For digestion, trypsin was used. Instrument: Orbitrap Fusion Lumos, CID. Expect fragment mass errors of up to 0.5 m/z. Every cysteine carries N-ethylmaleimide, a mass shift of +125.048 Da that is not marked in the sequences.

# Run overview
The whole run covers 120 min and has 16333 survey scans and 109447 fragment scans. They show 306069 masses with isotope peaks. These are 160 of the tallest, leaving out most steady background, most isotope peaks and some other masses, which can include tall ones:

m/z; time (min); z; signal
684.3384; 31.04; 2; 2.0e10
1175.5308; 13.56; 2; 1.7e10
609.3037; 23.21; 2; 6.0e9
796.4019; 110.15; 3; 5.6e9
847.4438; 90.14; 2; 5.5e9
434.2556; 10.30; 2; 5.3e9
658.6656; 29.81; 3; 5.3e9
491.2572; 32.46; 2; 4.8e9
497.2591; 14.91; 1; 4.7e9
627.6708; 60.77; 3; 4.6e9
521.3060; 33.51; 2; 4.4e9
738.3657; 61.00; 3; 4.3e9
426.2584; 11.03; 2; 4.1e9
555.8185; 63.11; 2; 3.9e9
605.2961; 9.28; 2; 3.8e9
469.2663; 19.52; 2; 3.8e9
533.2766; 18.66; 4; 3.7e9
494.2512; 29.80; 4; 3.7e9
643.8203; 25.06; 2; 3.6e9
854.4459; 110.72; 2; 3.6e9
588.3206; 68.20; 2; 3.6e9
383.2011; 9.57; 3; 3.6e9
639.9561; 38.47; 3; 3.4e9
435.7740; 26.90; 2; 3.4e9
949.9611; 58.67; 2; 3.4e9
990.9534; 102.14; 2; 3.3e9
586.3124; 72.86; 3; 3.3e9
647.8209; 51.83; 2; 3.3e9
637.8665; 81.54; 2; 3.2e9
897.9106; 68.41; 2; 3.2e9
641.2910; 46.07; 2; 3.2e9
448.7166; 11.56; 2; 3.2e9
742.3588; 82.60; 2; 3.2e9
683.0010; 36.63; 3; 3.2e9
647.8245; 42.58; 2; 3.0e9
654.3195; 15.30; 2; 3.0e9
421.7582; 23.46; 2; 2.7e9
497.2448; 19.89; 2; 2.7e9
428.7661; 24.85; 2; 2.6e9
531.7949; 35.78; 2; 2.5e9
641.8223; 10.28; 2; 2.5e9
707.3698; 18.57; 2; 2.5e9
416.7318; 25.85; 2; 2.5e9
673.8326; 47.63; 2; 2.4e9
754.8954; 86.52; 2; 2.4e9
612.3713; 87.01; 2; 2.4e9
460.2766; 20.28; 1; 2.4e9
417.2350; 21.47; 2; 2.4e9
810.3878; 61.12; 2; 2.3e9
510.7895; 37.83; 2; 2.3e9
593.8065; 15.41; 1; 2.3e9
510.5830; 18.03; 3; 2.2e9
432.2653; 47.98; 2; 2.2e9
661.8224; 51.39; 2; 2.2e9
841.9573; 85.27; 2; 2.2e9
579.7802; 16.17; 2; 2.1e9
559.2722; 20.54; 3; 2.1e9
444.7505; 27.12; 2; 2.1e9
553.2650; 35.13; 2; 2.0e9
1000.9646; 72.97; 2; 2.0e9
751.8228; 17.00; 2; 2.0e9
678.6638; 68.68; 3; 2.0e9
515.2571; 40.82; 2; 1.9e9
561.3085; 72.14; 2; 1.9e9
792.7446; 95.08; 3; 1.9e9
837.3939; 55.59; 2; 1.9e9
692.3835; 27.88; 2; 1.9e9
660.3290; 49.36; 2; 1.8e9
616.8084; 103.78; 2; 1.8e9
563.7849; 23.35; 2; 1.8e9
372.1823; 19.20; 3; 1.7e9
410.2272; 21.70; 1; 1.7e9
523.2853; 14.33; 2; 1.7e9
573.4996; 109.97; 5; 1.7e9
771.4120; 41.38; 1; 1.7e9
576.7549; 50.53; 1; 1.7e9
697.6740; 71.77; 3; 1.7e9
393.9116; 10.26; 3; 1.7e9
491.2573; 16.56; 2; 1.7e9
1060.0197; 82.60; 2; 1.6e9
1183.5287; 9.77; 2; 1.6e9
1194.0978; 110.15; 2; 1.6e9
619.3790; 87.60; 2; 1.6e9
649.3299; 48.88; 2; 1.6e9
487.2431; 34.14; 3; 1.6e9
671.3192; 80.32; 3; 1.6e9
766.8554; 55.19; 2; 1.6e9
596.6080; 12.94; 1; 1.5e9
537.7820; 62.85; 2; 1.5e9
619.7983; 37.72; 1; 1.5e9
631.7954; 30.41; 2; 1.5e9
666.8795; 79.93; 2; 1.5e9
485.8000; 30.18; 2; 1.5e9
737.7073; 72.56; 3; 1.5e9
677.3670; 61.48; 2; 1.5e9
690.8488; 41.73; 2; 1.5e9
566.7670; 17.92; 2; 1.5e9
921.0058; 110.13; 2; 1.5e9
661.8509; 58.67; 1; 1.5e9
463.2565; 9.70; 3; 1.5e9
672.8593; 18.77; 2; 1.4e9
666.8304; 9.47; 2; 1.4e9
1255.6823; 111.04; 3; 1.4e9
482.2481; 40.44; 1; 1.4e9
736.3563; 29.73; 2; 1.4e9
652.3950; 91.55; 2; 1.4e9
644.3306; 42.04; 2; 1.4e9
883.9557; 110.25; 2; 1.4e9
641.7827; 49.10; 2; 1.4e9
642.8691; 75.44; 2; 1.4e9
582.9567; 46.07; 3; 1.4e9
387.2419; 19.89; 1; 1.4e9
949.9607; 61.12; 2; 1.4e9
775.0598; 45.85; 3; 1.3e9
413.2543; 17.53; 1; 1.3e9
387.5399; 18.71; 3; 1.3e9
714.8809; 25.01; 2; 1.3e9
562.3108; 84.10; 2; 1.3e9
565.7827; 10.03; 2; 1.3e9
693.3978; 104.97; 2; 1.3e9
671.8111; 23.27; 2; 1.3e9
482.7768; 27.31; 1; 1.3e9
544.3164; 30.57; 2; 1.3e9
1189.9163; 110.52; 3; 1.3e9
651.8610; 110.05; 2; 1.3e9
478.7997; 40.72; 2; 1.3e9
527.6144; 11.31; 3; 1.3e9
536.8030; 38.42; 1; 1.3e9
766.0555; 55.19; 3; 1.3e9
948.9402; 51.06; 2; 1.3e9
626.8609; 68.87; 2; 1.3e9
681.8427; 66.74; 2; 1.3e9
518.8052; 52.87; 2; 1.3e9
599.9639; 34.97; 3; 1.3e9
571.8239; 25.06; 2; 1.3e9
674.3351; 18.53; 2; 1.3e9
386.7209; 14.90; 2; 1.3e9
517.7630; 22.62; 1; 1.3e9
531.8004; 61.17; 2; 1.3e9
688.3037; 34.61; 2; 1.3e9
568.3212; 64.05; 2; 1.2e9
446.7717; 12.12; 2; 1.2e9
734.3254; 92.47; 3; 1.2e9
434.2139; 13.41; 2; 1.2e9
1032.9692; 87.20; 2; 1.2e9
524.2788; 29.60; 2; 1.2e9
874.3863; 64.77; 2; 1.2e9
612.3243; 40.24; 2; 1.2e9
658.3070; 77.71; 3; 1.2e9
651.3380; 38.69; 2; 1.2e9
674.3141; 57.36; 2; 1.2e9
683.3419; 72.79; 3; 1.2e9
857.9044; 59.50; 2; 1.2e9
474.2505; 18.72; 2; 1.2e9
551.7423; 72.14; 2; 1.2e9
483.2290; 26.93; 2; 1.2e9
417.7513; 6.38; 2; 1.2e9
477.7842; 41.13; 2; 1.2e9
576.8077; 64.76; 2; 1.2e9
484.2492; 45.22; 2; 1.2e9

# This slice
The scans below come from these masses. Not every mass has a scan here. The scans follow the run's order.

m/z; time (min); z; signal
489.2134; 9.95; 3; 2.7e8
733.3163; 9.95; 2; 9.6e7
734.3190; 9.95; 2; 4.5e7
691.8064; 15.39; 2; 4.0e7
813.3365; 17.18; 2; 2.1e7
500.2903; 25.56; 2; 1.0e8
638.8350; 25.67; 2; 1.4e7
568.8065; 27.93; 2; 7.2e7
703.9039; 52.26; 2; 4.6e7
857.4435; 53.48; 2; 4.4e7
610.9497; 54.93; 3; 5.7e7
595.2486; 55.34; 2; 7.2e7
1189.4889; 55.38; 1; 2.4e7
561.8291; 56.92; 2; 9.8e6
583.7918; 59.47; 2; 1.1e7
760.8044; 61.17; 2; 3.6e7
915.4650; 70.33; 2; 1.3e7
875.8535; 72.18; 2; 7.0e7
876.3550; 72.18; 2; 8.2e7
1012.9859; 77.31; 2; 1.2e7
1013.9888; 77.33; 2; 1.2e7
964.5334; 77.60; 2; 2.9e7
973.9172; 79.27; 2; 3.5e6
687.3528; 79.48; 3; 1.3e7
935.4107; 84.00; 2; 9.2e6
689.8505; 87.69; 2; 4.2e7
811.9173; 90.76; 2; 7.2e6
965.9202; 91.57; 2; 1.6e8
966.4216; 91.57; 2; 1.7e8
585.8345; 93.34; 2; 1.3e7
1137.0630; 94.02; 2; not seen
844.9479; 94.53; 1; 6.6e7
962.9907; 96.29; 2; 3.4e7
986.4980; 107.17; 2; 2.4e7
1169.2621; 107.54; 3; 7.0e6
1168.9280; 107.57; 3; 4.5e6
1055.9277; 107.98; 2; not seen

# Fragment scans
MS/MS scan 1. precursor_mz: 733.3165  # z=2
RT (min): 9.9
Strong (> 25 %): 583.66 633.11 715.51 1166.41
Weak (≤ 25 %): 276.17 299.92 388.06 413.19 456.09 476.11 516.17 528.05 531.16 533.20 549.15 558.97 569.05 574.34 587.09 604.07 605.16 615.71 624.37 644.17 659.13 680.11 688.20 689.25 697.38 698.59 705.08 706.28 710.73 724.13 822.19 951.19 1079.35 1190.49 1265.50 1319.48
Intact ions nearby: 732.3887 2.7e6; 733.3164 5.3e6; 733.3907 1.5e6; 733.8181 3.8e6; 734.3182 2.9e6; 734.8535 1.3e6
Peak assignments: 276.17: y(2) | 413.19: y(3) | 528.05: y(4) | 659.13: y(5) | 822.19: y(6) | 951.19: y(7) | 476.11: y(7)(2+) | 1079.35: y(8) | 1166.41: y(9) | 583.66: y(9)(2+) | 1265.50: y(10) | 633.11: y(10)(2+) | 299.92: b(3) | 644.17: b(6) | 1190.49: b(10) | 1319.48: b(11) | 531.16: y(8)-18(2+) | 724.13: prec-18(2+)
Best match: AEVSQEYMDHEK (99%)

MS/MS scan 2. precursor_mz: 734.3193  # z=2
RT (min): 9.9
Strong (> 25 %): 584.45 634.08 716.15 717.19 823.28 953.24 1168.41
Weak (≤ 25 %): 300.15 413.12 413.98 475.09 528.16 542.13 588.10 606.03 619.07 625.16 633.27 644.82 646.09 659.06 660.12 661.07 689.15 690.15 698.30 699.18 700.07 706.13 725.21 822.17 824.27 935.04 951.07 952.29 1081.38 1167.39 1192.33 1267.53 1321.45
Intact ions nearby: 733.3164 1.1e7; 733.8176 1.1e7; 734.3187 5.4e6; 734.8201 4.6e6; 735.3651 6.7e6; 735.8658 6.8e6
Peak assignments: 413.12: y(3) | 528.16: y(4) | 659.06: y(5) | 822.17: y(6) | 951.07: y(7) | 633.27: y(10)(2+) | 300.15: b(3) | 660.12: b(11)(2+)
Best match: AEVSQEYMDHEK picked at isotope +2 (85%)

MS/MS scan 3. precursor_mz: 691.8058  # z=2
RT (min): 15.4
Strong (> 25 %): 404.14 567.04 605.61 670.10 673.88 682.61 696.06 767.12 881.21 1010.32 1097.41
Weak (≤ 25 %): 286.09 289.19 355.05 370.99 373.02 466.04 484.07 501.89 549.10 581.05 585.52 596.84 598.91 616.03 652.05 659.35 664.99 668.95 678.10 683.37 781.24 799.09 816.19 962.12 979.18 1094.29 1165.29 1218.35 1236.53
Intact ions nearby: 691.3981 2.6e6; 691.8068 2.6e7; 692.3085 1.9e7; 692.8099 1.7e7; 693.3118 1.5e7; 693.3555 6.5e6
Peak assignments: 289.19: y(3) | 404.14: y(4) | 567.04: y(5) | 696.06: y(6) | 767.12: y(7) | 881.21: y(8) | 1010.32: y(9) | 1097.41: y(10) | 605.61: y(11)(2+) | 286.09: b(3) | 373.02: b(4) | 501.89: b(5) | 616.03: b(6) | 816.19: b(8) | 979.18: b(9) | 1094.29: b(10) | 1165.29: b(11) | 1236.53: b(12) | 678.10: y(6)-18 | 596.84: y(11)-18(2+) | 355.05: b(4)-18 | 484.07: b(5)-18 | 670.10: b(7)-17 | 799.09: b(8)-17 | 962.12: b(9)-17 | 1218.35: b(12)-18 | 549.10: y(5)-18 or y(10)(2+) | 682.61: prec-18(2+)
Best match: GDLSENAEYDAAK (99%)

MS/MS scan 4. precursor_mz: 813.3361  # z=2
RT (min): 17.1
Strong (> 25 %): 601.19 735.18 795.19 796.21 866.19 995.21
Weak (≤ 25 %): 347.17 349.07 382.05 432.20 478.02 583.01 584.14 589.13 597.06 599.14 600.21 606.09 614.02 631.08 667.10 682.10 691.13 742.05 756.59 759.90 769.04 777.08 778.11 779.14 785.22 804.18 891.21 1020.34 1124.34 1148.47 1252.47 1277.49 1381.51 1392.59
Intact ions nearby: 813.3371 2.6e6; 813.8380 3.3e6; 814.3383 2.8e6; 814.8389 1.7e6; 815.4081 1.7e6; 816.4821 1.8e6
Peak assignments: 349.07: y(3) | 478.02: y(4) | 606.09: y(5) | 735.18: y(6) | 866.19: y(7) | 995.21: y(8) | 1124.34: y(9) | 1252.47: y(10) | 1381.51: y(11) | 691.13: y(11)(2+) | 756.59: y(12)(2+) | 631.08: b(5) | 891.21: b(7) | 1020.34: b(8) | 1148.47: b(9) | 1277.49: b(10) | 1392.59: b(11) | 589.13: y(5)-17 | 614.02: b(5)-17 | 804.18: prec-18(2+)
Best match: LMEQEEMEQEDSK (99%)

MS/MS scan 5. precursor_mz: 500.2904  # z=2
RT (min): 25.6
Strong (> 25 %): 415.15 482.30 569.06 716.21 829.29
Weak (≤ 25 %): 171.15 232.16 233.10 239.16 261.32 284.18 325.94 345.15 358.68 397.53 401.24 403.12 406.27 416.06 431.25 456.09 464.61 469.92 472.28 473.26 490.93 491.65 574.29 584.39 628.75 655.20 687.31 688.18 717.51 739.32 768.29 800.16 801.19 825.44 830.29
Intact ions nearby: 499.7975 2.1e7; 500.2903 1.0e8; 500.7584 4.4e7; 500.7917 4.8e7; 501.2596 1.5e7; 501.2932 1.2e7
Peak assignments: 232.16: y(2) | 345.15: y(3) | 482.30: y(4) | 569.06: y(5) | 716.21: y(6) | 358.68: y(6)(2+) | 829.29: y(7) | 415.15: y(7)(2+) | 171.15: b(2) | 284.18: b(3) | 431.25: b(4) | 655.20: b(6) | 768.29: b(7) | 825.44: b(8) | 490.93: prec-18(2+) | 830.29: y(7)+i
Best match: AVLFSHLGR (99%)

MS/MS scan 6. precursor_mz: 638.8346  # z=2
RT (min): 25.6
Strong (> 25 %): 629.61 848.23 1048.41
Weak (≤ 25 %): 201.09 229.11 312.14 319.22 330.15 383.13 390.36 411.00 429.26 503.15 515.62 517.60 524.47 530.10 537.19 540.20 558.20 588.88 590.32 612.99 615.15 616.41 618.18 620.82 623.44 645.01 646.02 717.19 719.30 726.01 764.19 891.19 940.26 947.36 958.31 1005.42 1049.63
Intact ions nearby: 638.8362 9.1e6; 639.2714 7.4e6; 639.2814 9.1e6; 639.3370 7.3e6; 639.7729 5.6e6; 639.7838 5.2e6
Peak assignments: 319.22: y(3) | 390.36: y(4) | 503.15: y(5) | 618.18: y(6) | 719.30: y(7) | 848.23: y(8) | 947.36: y(9) | 1048.41: y(10) | 229.11: b(2) | 330.15: b(3) | 429.26: b(4) | 558.20: b(5) | 958.31: b(9) | 312.14: b(3)-18 | 411.00: b(4)-18 | 540.20: b(5)-18 | 940.26: b(9)-18 | 530.10: a(5) | 629.61: prec-18(2+)
Best match: VETVETDIATAK (99%)

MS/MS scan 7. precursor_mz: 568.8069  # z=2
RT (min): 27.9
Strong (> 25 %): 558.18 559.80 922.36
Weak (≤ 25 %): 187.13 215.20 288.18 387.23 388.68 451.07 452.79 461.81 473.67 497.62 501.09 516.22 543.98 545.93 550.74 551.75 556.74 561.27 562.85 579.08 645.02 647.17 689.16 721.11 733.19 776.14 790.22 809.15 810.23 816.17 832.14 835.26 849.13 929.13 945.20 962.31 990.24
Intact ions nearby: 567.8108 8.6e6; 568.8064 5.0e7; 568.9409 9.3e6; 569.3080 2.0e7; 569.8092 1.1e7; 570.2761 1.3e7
Peak assignments: 288.18: y(2) | 387.23: y(3) | 501.09: y(4) | 558.18: y(5) | 721.11: y(6) | 835.26: y(7) | 922.36: y(8) | 461.81: y(8)(2+) | 215.20: b(2) | 579.08: b(5) | 849.13: b(8) | 962.31: b(9) | 561.27: b(5)-18 | 733.19: b(7)-17 | 832.14: b(8)-17 | 945.20: b(9)-17 | 187.13: a(2) | 559.80: prec-18(2+)
Best match: TLSNYGNVIR (99%)

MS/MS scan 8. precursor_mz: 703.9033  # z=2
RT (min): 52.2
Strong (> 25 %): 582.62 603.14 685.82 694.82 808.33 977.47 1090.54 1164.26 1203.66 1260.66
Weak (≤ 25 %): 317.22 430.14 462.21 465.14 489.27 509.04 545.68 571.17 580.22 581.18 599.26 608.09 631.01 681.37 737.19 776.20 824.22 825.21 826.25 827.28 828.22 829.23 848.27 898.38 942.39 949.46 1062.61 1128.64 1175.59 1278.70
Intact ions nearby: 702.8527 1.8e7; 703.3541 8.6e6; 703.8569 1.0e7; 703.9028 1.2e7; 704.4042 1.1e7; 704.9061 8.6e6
Peak assignments: 317.22: y(3) | 949.46: y(8) | 582.62: y(10)(2+) | 571.17: b(5) | 977.47: b(8) | 489.27: b(8)(2+) | 1090.54: b(9) | 1203.66: b(10) | 1260.66: b(11) | 631.01: b(11)(2+) | 1062.61: a(9) | 430.14: y(4) or a(4) | 694.82: prec-18(2+)
Best match: SRLTLNYEIIGK (99%)

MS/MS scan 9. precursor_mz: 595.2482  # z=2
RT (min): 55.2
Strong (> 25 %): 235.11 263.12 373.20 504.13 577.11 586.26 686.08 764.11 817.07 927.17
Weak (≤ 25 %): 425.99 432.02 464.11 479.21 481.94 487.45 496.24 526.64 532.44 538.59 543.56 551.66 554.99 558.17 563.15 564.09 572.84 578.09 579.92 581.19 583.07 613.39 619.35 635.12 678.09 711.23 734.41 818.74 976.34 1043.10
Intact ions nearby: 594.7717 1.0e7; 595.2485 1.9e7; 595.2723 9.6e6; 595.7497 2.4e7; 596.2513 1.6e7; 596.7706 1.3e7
Peak assignments: 373.20: y(3) | 504.13: y(4) | 635.12: y(5) | 764.11: y(6) | 927.17: y(7) | 464.11: y(7)(2+) | 263.12: b(2) | 425.99: b(3) | 554.99: b(4) | 686.08: b(5) | 817.07: b(6) | 1043.10: b(8) | 235.11: a(2) | 586.26: prec-18(2+)
Best match: DFYEMMPEK (99%)

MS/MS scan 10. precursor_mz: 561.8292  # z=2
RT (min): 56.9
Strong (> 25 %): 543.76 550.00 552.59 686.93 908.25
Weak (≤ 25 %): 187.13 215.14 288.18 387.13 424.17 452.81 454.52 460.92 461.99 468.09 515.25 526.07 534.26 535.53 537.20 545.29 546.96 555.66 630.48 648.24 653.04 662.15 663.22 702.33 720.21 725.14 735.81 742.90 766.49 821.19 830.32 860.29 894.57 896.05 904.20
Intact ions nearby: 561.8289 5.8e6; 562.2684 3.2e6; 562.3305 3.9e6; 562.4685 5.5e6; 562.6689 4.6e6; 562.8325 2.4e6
Peak assignments: 288.18: y(2) | 387.13: y(3) | 550.00: y(4) | 663.22: y(5) | 720.21: y(6) | 821.19: y(7) | 908.25: y(8) | 454.52: y(8)(2+) | 215.14: b(2) | 187.13: a(2) | 552.59: prec-18(2+)
Best match: TISTGIYVLR (95%)

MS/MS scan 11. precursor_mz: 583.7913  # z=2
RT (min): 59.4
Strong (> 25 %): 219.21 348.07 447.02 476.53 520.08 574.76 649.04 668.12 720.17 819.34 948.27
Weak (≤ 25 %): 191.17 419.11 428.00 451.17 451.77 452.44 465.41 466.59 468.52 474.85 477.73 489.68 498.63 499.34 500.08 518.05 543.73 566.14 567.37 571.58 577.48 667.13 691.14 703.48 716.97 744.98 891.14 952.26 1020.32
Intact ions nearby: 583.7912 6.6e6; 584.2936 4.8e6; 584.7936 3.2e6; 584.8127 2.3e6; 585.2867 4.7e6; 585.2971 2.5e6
Peak assignments: 520.08: y(4) | 649.04: y(5) | 720.17: y(6) | 819.34: y(7) | 948.27: y(8) | 474.85: y(8)(2+) | 348.07: b(3) | 447.02: b(4) | 518.05: b(5) | 891.14: b(8) | 1020.32: b(9) | 500.08: b(5)-18 | 419.11: a(4) | 574.76: prec-18(2+)
Best match: FAEVAEMLEK (99%)

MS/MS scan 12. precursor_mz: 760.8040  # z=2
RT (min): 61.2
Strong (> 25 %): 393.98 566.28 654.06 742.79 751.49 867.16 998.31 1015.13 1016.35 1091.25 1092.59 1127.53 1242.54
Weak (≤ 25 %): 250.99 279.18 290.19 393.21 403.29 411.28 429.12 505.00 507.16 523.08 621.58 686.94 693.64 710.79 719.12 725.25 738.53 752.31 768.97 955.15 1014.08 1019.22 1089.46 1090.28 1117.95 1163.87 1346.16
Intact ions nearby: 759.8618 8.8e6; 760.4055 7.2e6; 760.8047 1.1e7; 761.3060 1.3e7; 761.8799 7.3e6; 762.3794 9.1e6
Peak assignments: 290.19: y(2) | 403.29: y(3) | 566.28: y(4) | 867.16: y(7) | 998.31: y(8) | 1127.53: y(9) | 1242.54: y(10) | 621.58: y(10)(2+) | 279.18: b(2) | 393.98: b(3) | 523.08: b(4) | 654.06: b(5) | 768.97: b(6) | 955.15: b(8) | 1346.16: b(11) | 505.00: b(4)-18 | 250.99: a(2) | 751.49: prec-18(2+)
Best match: FMDEMDGEYLDR (99%)

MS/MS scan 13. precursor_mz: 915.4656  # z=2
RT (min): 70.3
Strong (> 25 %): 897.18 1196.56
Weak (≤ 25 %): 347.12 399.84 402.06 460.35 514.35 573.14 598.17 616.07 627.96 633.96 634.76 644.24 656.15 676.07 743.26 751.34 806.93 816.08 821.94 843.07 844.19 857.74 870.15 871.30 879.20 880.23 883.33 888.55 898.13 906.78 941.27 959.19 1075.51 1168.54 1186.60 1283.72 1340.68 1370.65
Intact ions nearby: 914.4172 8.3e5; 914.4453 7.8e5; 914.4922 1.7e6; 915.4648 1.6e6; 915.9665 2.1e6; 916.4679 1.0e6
Peak assignments: 347.12: y(3) | 460.35: y(4) | 573.14: y(5) | 644.24: y(6) | 743.26: y(7) | 871.30: y(8) | 1196.56: y(11) | 1283.72: y(12) | 1340.68: y(13) | 633.96: b(7) | 959.19: b(10) | 1186.60: b(12) | 1370.65: b(14) | 616.07: b(7)-18 | 941.27: b(10)-18 | 1168.54: b(12)-18
Best match: SEGDTGSPEVQVAILTAR (99%)

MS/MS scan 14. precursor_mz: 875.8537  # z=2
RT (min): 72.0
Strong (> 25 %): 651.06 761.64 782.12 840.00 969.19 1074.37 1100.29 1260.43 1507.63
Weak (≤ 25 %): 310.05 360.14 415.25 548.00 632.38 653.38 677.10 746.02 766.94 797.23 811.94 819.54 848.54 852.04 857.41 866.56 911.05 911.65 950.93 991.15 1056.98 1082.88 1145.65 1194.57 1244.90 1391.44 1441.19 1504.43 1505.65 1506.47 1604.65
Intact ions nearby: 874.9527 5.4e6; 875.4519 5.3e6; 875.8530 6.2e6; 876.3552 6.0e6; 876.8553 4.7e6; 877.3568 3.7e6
Peak assignments: 310.05: y(2) | 651.06: y(5) | 782.12: y(6) | 911.05: y(7) | 1074.37: y(8) | 1260.43: y(10) | 1391.44: y(11) | 761.64: y(12)(2+) | 819.54: y(13)(2+) | 360.14: b(3) | 548.00: b(5) | 677.10: b(6) | 840.00: b(7) | 969.19: b(8) | 1100.29: b(9) | 1441.19: b(12) | 1604.65: b(13) | 1504.43: y(12)-18 | 866.56: prec-18(2+)
Best match: LDMMGEYEMPEDYK (99%)

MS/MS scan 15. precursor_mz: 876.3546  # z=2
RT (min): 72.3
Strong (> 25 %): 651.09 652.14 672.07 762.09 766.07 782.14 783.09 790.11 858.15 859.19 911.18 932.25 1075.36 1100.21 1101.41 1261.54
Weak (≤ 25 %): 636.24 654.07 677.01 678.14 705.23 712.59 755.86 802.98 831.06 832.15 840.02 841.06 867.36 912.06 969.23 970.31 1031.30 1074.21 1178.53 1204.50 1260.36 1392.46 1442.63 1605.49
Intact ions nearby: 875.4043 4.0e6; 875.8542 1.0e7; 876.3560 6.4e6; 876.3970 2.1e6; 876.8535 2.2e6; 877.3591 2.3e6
Peak assignments: 651.09: y(5) | 782.14: y(6) | 911.18: y(7) | 1074.21: y(8) | 1260.36: y(10) | 762.09: y(12)(2+) | 677.01: b(6) | 840.02: b(7) | 969.23: b(8) | 1100.21: b(9) | 652.14: y(5)+i
Best match: LDMMGEYEMPEDYK picked at isotope +1 (90%)

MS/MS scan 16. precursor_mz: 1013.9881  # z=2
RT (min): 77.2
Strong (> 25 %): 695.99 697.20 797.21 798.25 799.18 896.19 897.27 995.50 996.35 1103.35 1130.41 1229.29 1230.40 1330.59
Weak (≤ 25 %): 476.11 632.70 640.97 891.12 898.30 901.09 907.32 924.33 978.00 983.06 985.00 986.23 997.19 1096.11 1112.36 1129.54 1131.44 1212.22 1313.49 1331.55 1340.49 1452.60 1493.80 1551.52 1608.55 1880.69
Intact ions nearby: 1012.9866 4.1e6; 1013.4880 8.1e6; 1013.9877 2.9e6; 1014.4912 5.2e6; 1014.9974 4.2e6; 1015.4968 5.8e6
Peak assignments: 476.11: y(5) | 695.99: y(7) | 797.21: y(8) | 896.19: y(9) | 995.50: y(10) | 891.12: y(17)(2+) | 1129.54: b(10) | 897.27: y(9)+i | 996.35: y(10)+i
Best match: EDTEVLDEVVVTGYGGSQK picked at isotope +2 (90%)

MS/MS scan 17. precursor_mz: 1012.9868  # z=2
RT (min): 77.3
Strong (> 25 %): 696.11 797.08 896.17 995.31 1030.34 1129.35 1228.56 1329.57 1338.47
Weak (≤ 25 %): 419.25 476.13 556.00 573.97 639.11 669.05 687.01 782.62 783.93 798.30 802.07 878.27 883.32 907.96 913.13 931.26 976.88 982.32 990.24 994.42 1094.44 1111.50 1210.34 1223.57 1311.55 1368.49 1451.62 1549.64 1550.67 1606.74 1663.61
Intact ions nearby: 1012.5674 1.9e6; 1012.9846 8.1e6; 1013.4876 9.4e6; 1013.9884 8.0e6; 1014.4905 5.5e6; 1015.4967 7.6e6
Peak assignments: 419.25: y(4) | 476.13: y(5) | 639.11: y(6) | 696.11: y(7) | 797.08: y(8) | 896.17: y(9) | 995.31: y(10) | 1094.44: y(11) | 1223.57: y(12) | 1338.47: y(13) | 1451.62: y(14) | 573.97: b(5) | 687.01: b(6) | 802.07: b(7) | 931.26: b(8) | 1030.34: b(9) | 1129.35: b(10) | 1228.56: b(11) | 1329.57: b(12) | 1549.64: b(14) | 1606.74: b(15) | 1663.61: b(16) | 878.27: y(9)-18 | 556.00: b(5)-18 | 669.05: b(6)-18 | 913.13: b(8)-18 | 1111.50: b(10)-18 | 1210.34: b(11)-18 | 1311.55: b(12)-18 | 1368.49: b(13)-18
Best match: EDTEVLDEVVVTGYGGSQK (99%)

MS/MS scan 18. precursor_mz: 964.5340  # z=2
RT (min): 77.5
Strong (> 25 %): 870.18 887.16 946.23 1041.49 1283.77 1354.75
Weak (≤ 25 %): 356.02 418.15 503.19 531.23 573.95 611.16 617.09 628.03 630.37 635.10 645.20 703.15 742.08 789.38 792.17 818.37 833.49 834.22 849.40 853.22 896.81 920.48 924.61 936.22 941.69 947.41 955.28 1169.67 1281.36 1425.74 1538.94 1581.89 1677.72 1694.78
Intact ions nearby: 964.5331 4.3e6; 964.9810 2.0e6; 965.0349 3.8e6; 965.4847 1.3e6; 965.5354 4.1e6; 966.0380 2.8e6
Peak assignments: 418.15: y(4) | 531.23: y(5) | 630.37: y(6) | 1041.49: y(10) | 1169.67: y(11) | 1283.77: y(12) | 1354.75: y(13) | 1425.74: y(14) | 1538.94: y(15) | 834.22: y(16)(2+) | 503.19: b(4) | 645.20: b(6) | 887.16: b(8) | 1581.89: b(15) | 1694.78: b(16) | 628.03: b(6)-17 | 742.08: b(7)-17 | 870.18: b(8)-17 | 1281.36: b(12)-17 | 1677.72: b(16)-17 | 617.09: a(6) | 955.28: prec-18(2+)
Best match: FNQLAANQPNTVVLAISK (99%)

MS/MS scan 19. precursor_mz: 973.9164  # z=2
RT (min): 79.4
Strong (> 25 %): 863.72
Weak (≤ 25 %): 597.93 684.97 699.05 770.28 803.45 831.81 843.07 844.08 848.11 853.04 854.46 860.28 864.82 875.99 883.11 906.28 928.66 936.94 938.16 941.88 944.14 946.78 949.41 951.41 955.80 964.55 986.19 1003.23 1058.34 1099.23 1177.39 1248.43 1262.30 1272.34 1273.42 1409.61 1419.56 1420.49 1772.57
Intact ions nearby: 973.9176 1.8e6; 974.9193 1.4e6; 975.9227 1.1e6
Peak assignments: 699.05: y(5) | 770.28: y(6) | 883.11: y(7) | 1099.23: y(9) | 1262.30: y(10) | 1409.61: y(11) | 863.72: y(14)(2+) | 1177.39: b(10) | 1248.43: b(11) | 1772.57: b(15)
Best match: GYPGYM(ox)YTDLATMYER (99%)

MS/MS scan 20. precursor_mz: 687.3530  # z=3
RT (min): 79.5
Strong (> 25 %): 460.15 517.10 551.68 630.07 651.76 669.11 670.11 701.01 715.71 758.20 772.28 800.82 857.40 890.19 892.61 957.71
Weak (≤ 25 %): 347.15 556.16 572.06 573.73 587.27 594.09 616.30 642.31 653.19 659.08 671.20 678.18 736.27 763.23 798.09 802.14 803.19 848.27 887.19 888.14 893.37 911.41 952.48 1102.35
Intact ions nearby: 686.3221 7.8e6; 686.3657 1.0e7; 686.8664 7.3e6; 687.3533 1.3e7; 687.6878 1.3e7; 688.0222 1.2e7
Peak assignments: 347.15: y(3) | 517.10: y(5) | 630.07: y(6) | 701.01: y(7) | 758.20: y(8) | 887.19: y(9) | 1102.35: b(11) | 551.68: b(11)(2+) | 587.27: b(12)(2+) | 651.76: b(13)(2+) | 715.71: b(15)(2+) | 772.28: b(16)(2+) | 857.40: b(18)(2+) | 892.61: b(19)(2+) | 957.71: b(20)(2+) | 763.23: b(16)-18(2+) | 848.27: b(18)-18(2+) | 460.15: y(4) or b(5) | 800.82: y(16)(2+) or b(17)(2+)
Best match: AFLAGHESFAAAEGAIGIAEK (99%)

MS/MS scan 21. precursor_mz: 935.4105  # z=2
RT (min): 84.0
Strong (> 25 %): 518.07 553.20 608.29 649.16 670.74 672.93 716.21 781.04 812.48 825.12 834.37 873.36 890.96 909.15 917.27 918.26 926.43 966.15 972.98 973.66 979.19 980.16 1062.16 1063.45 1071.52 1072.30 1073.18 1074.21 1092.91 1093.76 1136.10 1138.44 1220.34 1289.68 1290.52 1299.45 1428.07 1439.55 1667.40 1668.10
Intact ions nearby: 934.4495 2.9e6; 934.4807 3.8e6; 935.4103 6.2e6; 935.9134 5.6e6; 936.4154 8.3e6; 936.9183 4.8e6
Peak assignments: 608.29: y(6) | 973.66: y(9) | 1299.45: y(11) | 553.20: b(5)-18 | 716.21: b(6)-18 | 926.43: prec-18(2+)
Best match: EEALQYYSDYFADAGK (90%)

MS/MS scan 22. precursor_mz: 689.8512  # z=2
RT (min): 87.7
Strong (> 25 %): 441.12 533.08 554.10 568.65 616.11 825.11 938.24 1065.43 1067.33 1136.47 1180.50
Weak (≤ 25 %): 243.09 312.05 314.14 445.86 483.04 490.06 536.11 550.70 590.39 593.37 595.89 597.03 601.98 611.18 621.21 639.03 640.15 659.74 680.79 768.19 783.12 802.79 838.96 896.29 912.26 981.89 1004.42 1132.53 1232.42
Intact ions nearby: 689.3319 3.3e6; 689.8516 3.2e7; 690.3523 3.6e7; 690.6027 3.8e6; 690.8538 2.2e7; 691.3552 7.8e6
Peak assignments: 490.06: y(4) | 621.21: y(5) | 768.19: y(6) | 825.11: y(7) | 938.24: y(8) | 1067.33: y(9) | 1180.50: y(10) | 312.05: b(3) | 441.12: b(4) | 554.10: b(5) | 611.18: b(6) | 1004.42: b(9) | 1232.42: b(11) | 536.11: b(5)-18 | 680.79: prec-18(2+)
Best match: TPLELGFMDVEK (99%)

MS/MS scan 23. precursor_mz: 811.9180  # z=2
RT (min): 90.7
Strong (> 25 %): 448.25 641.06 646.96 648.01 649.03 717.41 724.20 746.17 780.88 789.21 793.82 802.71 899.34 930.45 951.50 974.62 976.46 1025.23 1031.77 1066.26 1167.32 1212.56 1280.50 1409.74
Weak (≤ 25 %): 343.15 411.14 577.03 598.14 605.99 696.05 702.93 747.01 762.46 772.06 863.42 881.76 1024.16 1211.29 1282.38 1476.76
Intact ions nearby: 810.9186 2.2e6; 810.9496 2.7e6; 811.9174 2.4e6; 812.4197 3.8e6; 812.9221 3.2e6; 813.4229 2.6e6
Peak assignments: 448.25: y(4) | 577.03: y(5) | 724.20: y(6) | 951.50: y(8) | 1066.26: y(9) | 1167.32: y(10) | 1280.50: y(11) | 641.06: y(11)(2+) | 1409.74: y(12) | 762.46: y(13)(2+) | 343.15: b(3) | 899.34: b(8) | 1476.76: b(13) | 802.71: prec-18(2+)
Best match: VNELTDNLFETISK (99%)

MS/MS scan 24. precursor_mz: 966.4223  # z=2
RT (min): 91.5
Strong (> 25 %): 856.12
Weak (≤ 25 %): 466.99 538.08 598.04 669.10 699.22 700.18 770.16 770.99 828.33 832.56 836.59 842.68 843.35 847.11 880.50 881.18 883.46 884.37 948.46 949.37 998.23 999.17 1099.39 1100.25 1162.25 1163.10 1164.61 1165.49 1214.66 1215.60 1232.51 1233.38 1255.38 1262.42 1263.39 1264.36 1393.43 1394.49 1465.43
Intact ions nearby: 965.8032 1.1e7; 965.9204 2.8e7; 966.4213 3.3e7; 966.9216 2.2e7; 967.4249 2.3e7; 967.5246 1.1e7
Peak assignments: 699.22: y(5) | 770.16: y(6) | 883.46: y(7) | 998.23: y(8) | 1262.42: y(10) | 856.12: y(14)(2+) | 669.10: b(6) | 1232.51: b(11) | 700.18: y(5)+i | 884.37: y(7)+i | 999.17: y(8)+i | 1233.38: b(11)+i
Best match: GYPGYMYTDLATMYER picked at isotope +1 (99%)

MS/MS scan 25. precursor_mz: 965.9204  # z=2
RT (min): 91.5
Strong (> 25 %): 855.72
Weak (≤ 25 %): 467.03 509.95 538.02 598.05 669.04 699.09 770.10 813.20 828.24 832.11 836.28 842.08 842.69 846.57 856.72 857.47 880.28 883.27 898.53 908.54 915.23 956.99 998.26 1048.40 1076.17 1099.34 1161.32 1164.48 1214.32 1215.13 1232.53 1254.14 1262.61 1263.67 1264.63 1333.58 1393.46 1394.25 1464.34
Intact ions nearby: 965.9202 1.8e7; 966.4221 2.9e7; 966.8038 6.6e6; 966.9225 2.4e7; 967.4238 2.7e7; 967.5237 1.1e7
Against scan 19, the neutral mass is about 15.99 Da lighter. The peaks in common include scan 19's y(5), y(6), y(7), y(9) and y(10). Shifted by that mass, divided by the ion's charge: that scan's b(10) to 1161.32, b(11) to 1232.53, y(11) to 1393.46, y(14)(2+) to 855.72.
Peak assignments: 467.03: y(3) | 598.05: y(4) | 699.09: y(5) | 770.10: y(6) | 883.27: y(7) | 998.26: y(8) | 1099.34: y(9) | 1262.61: y(10) | 1393.46: y(11) | 855.72: y(14)(2+) | 538.02: b(5) | 669.04: b(6) | 832.11: b(7) | 1161.32: b(10) | 1232.53: b(11) | 1214.32: b(11)-18 | 1263.67: y(10)+i
Best match: GYPGYMYTDLATMYER (99%)

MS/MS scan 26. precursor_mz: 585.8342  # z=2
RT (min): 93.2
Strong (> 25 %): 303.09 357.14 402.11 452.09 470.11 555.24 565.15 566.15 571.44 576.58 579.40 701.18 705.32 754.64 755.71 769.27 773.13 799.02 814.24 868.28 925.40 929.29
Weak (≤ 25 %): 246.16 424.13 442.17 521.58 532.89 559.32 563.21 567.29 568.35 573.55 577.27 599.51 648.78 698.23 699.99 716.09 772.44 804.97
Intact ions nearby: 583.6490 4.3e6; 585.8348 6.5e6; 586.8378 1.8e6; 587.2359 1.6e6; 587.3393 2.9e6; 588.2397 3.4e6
Peak assignments: 246.16: y(2) | 303.09: y(3) | 402.11: y(4) | 701.18: y(6) | 814.24: y(7) | 929.29: y(8) | 521.58: y(9)(2+) | 357.14: b(4) | 470.11: b(5) | 769.27: b(7) | 868.28: b(8) | 925.40: b(9) | 452.09: b(5)-18 | 565.15: b(6)-18 | 442.17: a(5) | 576.58: prec-18(2+)
Best match: AGIDILWVGAR (95%)

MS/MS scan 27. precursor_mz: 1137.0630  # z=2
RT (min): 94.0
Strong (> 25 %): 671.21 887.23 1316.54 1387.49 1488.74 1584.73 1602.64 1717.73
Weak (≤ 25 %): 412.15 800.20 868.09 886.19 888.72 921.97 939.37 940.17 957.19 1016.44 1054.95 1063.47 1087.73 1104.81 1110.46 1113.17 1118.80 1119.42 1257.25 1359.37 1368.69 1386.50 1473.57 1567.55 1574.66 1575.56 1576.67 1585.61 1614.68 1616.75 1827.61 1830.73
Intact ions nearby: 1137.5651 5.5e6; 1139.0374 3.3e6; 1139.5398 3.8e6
Peak assignments: 671.21: y(5) | 800.20: y(6) | 887.23: y(7) | 1016.44: y(8) | 1316.54: y(10) | 1387.49: y(11) | 1488.74: y(12) | 1616.75: y(13) | 1717.73: y(14) | 1830.73: y(15) | 886.19: b(8) | 957.19: b(9) | 1257.25: b(11) | 1386.50: b(12) | 1473.57: b(13) | 1602.64: b(14) | 1827.61: b(16) | 1113.17: y(9)-17 | 868.09: b(8)-18 | 939.37: b(9)-18 | 1368.69: b(12)-18 | 1584.73: b(14)-18 | 1574.66: a(14)
Best match: NNTLLTQTAWNESEPQWIK (99%)

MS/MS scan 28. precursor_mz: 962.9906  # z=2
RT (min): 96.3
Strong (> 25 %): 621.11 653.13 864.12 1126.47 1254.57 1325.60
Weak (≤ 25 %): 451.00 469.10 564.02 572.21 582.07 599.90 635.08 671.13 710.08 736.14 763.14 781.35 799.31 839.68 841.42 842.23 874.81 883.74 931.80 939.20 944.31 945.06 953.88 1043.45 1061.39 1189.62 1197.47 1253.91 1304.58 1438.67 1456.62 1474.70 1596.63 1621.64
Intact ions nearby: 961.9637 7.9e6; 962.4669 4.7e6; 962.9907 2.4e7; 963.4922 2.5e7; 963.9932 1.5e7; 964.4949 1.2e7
Peak assignments: 451.00: y(3) | 621.11: y(5) | 736.14: y(6) | 864.12: y(7) | 1126.47: y(9) | 1197.47: y(10) | 1254.57: y(11) | 1325.60: y(12) | 1438.67: y(13) | 1596.63: y(15) | 883.74: y(17)(2+) | 671.13: b(8) | 799.31: b(10) | 1061.39: b(12) | 1189.62: b(13) | 1304.58: b(14) | 1474.70: b(16) | 1621.64: b(17) | 874.81: y(17)-18(2+) | 469.10: b(6)-18 | 582.07: b(7)-18 | 653.13: b(8)-18 | 710.08: b(9)-18 | 781.35: b(10)-18 | 944.31: b(11)-18 | 1043.45: b(12)-18 | 1456.62: b(16)-18 | 572.21: a(7) | 564.02: y(4) or y(9)(2+) | 953.88: prec-18(2+)
Best match: ASGIGTIAGAYVQDGIFER (99%)

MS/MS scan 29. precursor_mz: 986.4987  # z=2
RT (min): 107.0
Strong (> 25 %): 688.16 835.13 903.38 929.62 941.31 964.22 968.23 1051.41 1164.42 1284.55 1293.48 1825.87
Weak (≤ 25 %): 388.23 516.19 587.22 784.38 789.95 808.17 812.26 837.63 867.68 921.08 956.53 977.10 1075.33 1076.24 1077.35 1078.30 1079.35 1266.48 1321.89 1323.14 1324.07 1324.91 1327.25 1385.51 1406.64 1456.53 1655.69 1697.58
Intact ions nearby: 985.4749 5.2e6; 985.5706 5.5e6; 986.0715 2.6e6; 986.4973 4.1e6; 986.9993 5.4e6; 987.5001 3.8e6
Peak assignments: 388.23: y(3) | 516.19: y(4) | 587.22: y(5) | 688.16: y(6) | 835.13: y(7) | 964.22: y(8) | 1051.41: y(9) | 1164.42: y(10) | 1293.48: y(11) | 1406.64: y(12) | 808.17: b(7) | 921.08: b(8) | 1284.55: b(11) | 1385.51: b(12) | 1456.53: b(13) | 1697.58: b(15) | 1825.87: b(16) | 903.38: b(8)-18 | 1266.48: b(11)-18 | 977.10: prec-18(2+)
Best match: YLDSSLELSEFTAQLQK (99%)

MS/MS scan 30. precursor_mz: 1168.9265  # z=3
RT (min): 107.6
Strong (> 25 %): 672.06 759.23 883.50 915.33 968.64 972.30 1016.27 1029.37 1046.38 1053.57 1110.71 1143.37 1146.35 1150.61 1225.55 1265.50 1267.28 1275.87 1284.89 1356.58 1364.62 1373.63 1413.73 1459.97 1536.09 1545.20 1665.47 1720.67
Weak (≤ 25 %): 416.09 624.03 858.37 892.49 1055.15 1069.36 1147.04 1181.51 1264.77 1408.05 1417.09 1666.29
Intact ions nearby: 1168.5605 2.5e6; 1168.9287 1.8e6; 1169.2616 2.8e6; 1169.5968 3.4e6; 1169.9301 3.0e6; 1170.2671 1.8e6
Peak assignments: 416.09: y(4) | 672.06: y(7) | 759.23: y(8) | 858.37: y(9) | 915.33: y(10) | 972.30: y(11) | 1029.37: y(12) | 1143.37: y(13) | 1356.58: y(15) | 1046.38: y(22)(2+) | 1110.71: y(23)(2+) | 1275.87: y(26)(2+) | 883.50: b(8) | 1413.73: b(13) | 1720.67: b(16) | 968.64: b(18)(2+) | 1181.51: b(22)(2+) | 1373.63: b(27)(2+) | 1417.09: b(28)(2+) | 1545.20: b(31)(2+) | 1665.47: b(34)(2+) | 1459.97: y(30)-18(2+) | 1016.27: b(19)-18(2+) | 1364.62: b(27)-18(2+) | 1408.05: b(28)-18(2+) | 1536.09: b(31)-18(2+) | 1225.55: y(25)(2+) or y(14)-17 | 1267.28: b(24)(2+) or y(26)-18(2+)
Best match: LVINQPFAATQTEGSYDTLVNVNGGGVSGQAGAIR (90%)

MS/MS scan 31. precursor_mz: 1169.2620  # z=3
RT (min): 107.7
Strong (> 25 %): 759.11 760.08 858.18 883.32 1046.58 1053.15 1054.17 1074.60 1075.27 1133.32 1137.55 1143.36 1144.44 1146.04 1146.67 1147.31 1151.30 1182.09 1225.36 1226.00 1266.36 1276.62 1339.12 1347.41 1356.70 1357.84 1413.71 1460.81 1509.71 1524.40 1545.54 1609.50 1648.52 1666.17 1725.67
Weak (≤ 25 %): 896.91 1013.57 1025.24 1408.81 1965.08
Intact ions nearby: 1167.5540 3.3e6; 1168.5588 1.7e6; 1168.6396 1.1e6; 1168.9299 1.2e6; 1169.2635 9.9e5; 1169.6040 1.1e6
Peak assignments: 759.11: y(8) | 858.18: y(9) | 1143.36: y(13) | 1356.70: y(15) | 1046.58: y(22)(2+) | 1226.00: y(25)(2+) | 1276.62: y(26)(2+) | 1347.41: y(28)(2+) | 883.32: b(8) | 1413.71: b(13) | 1025.24: b(19)(2+) | 1075.27: b(20)(2+) | 1182.09: b(22)(2+) | 1509.71: b(30)(2+) | 1545.54: b(31)(2+) | 1609.50: b(33)(2+) | 1666.17: b(34)(2+) | 1524.40: y(31)-18(2+) or y(31)-17(2+) | 760.08: y(8)+i | 1144.44: y(13)+i | 1357.84: y(15)+i
Best match: LVINQPFAATQTEGSYDTLVNVNGGGVSGQAGAIR picked at isotope +1 (90%)

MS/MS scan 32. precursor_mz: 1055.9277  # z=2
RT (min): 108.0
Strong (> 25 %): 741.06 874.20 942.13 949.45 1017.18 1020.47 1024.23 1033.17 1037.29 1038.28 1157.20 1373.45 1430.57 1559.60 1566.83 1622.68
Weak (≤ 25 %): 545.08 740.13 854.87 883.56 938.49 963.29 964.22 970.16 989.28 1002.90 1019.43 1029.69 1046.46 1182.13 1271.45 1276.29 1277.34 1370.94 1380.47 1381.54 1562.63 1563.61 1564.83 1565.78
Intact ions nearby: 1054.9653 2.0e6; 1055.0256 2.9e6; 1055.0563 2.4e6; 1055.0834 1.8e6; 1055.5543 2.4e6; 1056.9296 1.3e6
Peak assignments: 1017.18: y(6) | 1276.29: y(8) | 1373.45: y(9) | 1430.57: y(10) | 1559.60: y(11) | 874.20: y(13)(2+) | 1020.47: y(15)(2+) | 963.29: b(9) | 1277.34: y(8)+i
Best match: AYEGMEGPQMCCLWSR (99%)

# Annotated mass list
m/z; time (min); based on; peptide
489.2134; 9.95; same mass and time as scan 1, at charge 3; AEVSQEYMDHEK
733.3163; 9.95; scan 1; AEVSQEYMDHEK
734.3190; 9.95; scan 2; AEVSQEYMDHEK picked at isotope +2
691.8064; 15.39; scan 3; GDLSENAEYDAAK
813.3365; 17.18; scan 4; LMEQEEMEQEDSK
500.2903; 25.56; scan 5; AVLFSHLGR
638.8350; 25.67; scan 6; VETVETDIATAK
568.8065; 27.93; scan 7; TLSNYGNVIR
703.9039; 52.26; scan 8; SRLTLNYEIIGK
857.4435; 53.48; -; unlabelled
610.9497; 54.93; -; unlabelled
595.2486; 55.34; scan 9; DFYEMMPEK
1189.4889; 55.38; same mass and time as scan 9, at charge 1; DFYEMMPEK
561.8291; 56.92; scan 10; TISTGIYVLR
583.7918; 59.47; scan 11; FAEVAEMLEK
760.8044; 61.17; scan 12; FMDEMDGEYLDR
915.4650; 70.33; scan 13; SEGDTGSPEVQVAILTAR
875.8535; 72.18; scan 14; LDMMGEYEMPEDYK
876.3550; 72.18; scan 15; LDMMGEYEMPEDYK picked at isotope +1
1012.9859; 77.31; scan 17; EDTEVLDEVVVTGYGGSQK
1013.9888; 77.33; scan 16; EDTEVLDEVVVTGYGGSQK picked at isotope +2
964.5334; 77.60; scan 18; FNQLAANQPNTVVLAISK
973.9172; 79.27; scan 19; GYPGYM(ox)YTDLATMYER
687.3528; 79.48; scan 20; AFLAGHESFAAAEGAIGIAEK
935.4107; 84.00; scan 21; EEALQYYSDYFADAGK
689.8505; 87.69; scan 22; TPLELGFMDVEK
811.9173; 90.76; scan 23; VNELTDNLFETISK
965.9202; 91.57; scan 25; GYPGYMYTDLATMYER
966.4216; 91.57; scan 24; GYPGYMYTDLATMYER picked at isotope +1
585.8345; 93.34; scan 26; AGIDILWVGAR
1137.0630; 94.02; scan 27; NNTLLTQTAWNESEPQWIK
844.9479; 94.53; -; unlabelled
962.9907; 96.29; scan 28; ASGIGTIAGAYVQDGIFER
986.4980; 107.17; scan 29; YLDSSLELSEFTAQLQK
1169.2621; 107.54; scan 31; LVINQPFAATQTEGSYDTLVNVNGGGVSGQAGAIR picked at isotope +1
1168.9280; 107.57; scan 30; LVINQPFAATQTEGSYDTLVNVNGGGVSGQAGAIR
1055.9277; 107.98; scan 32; AYEGMEGPQMCCLWSR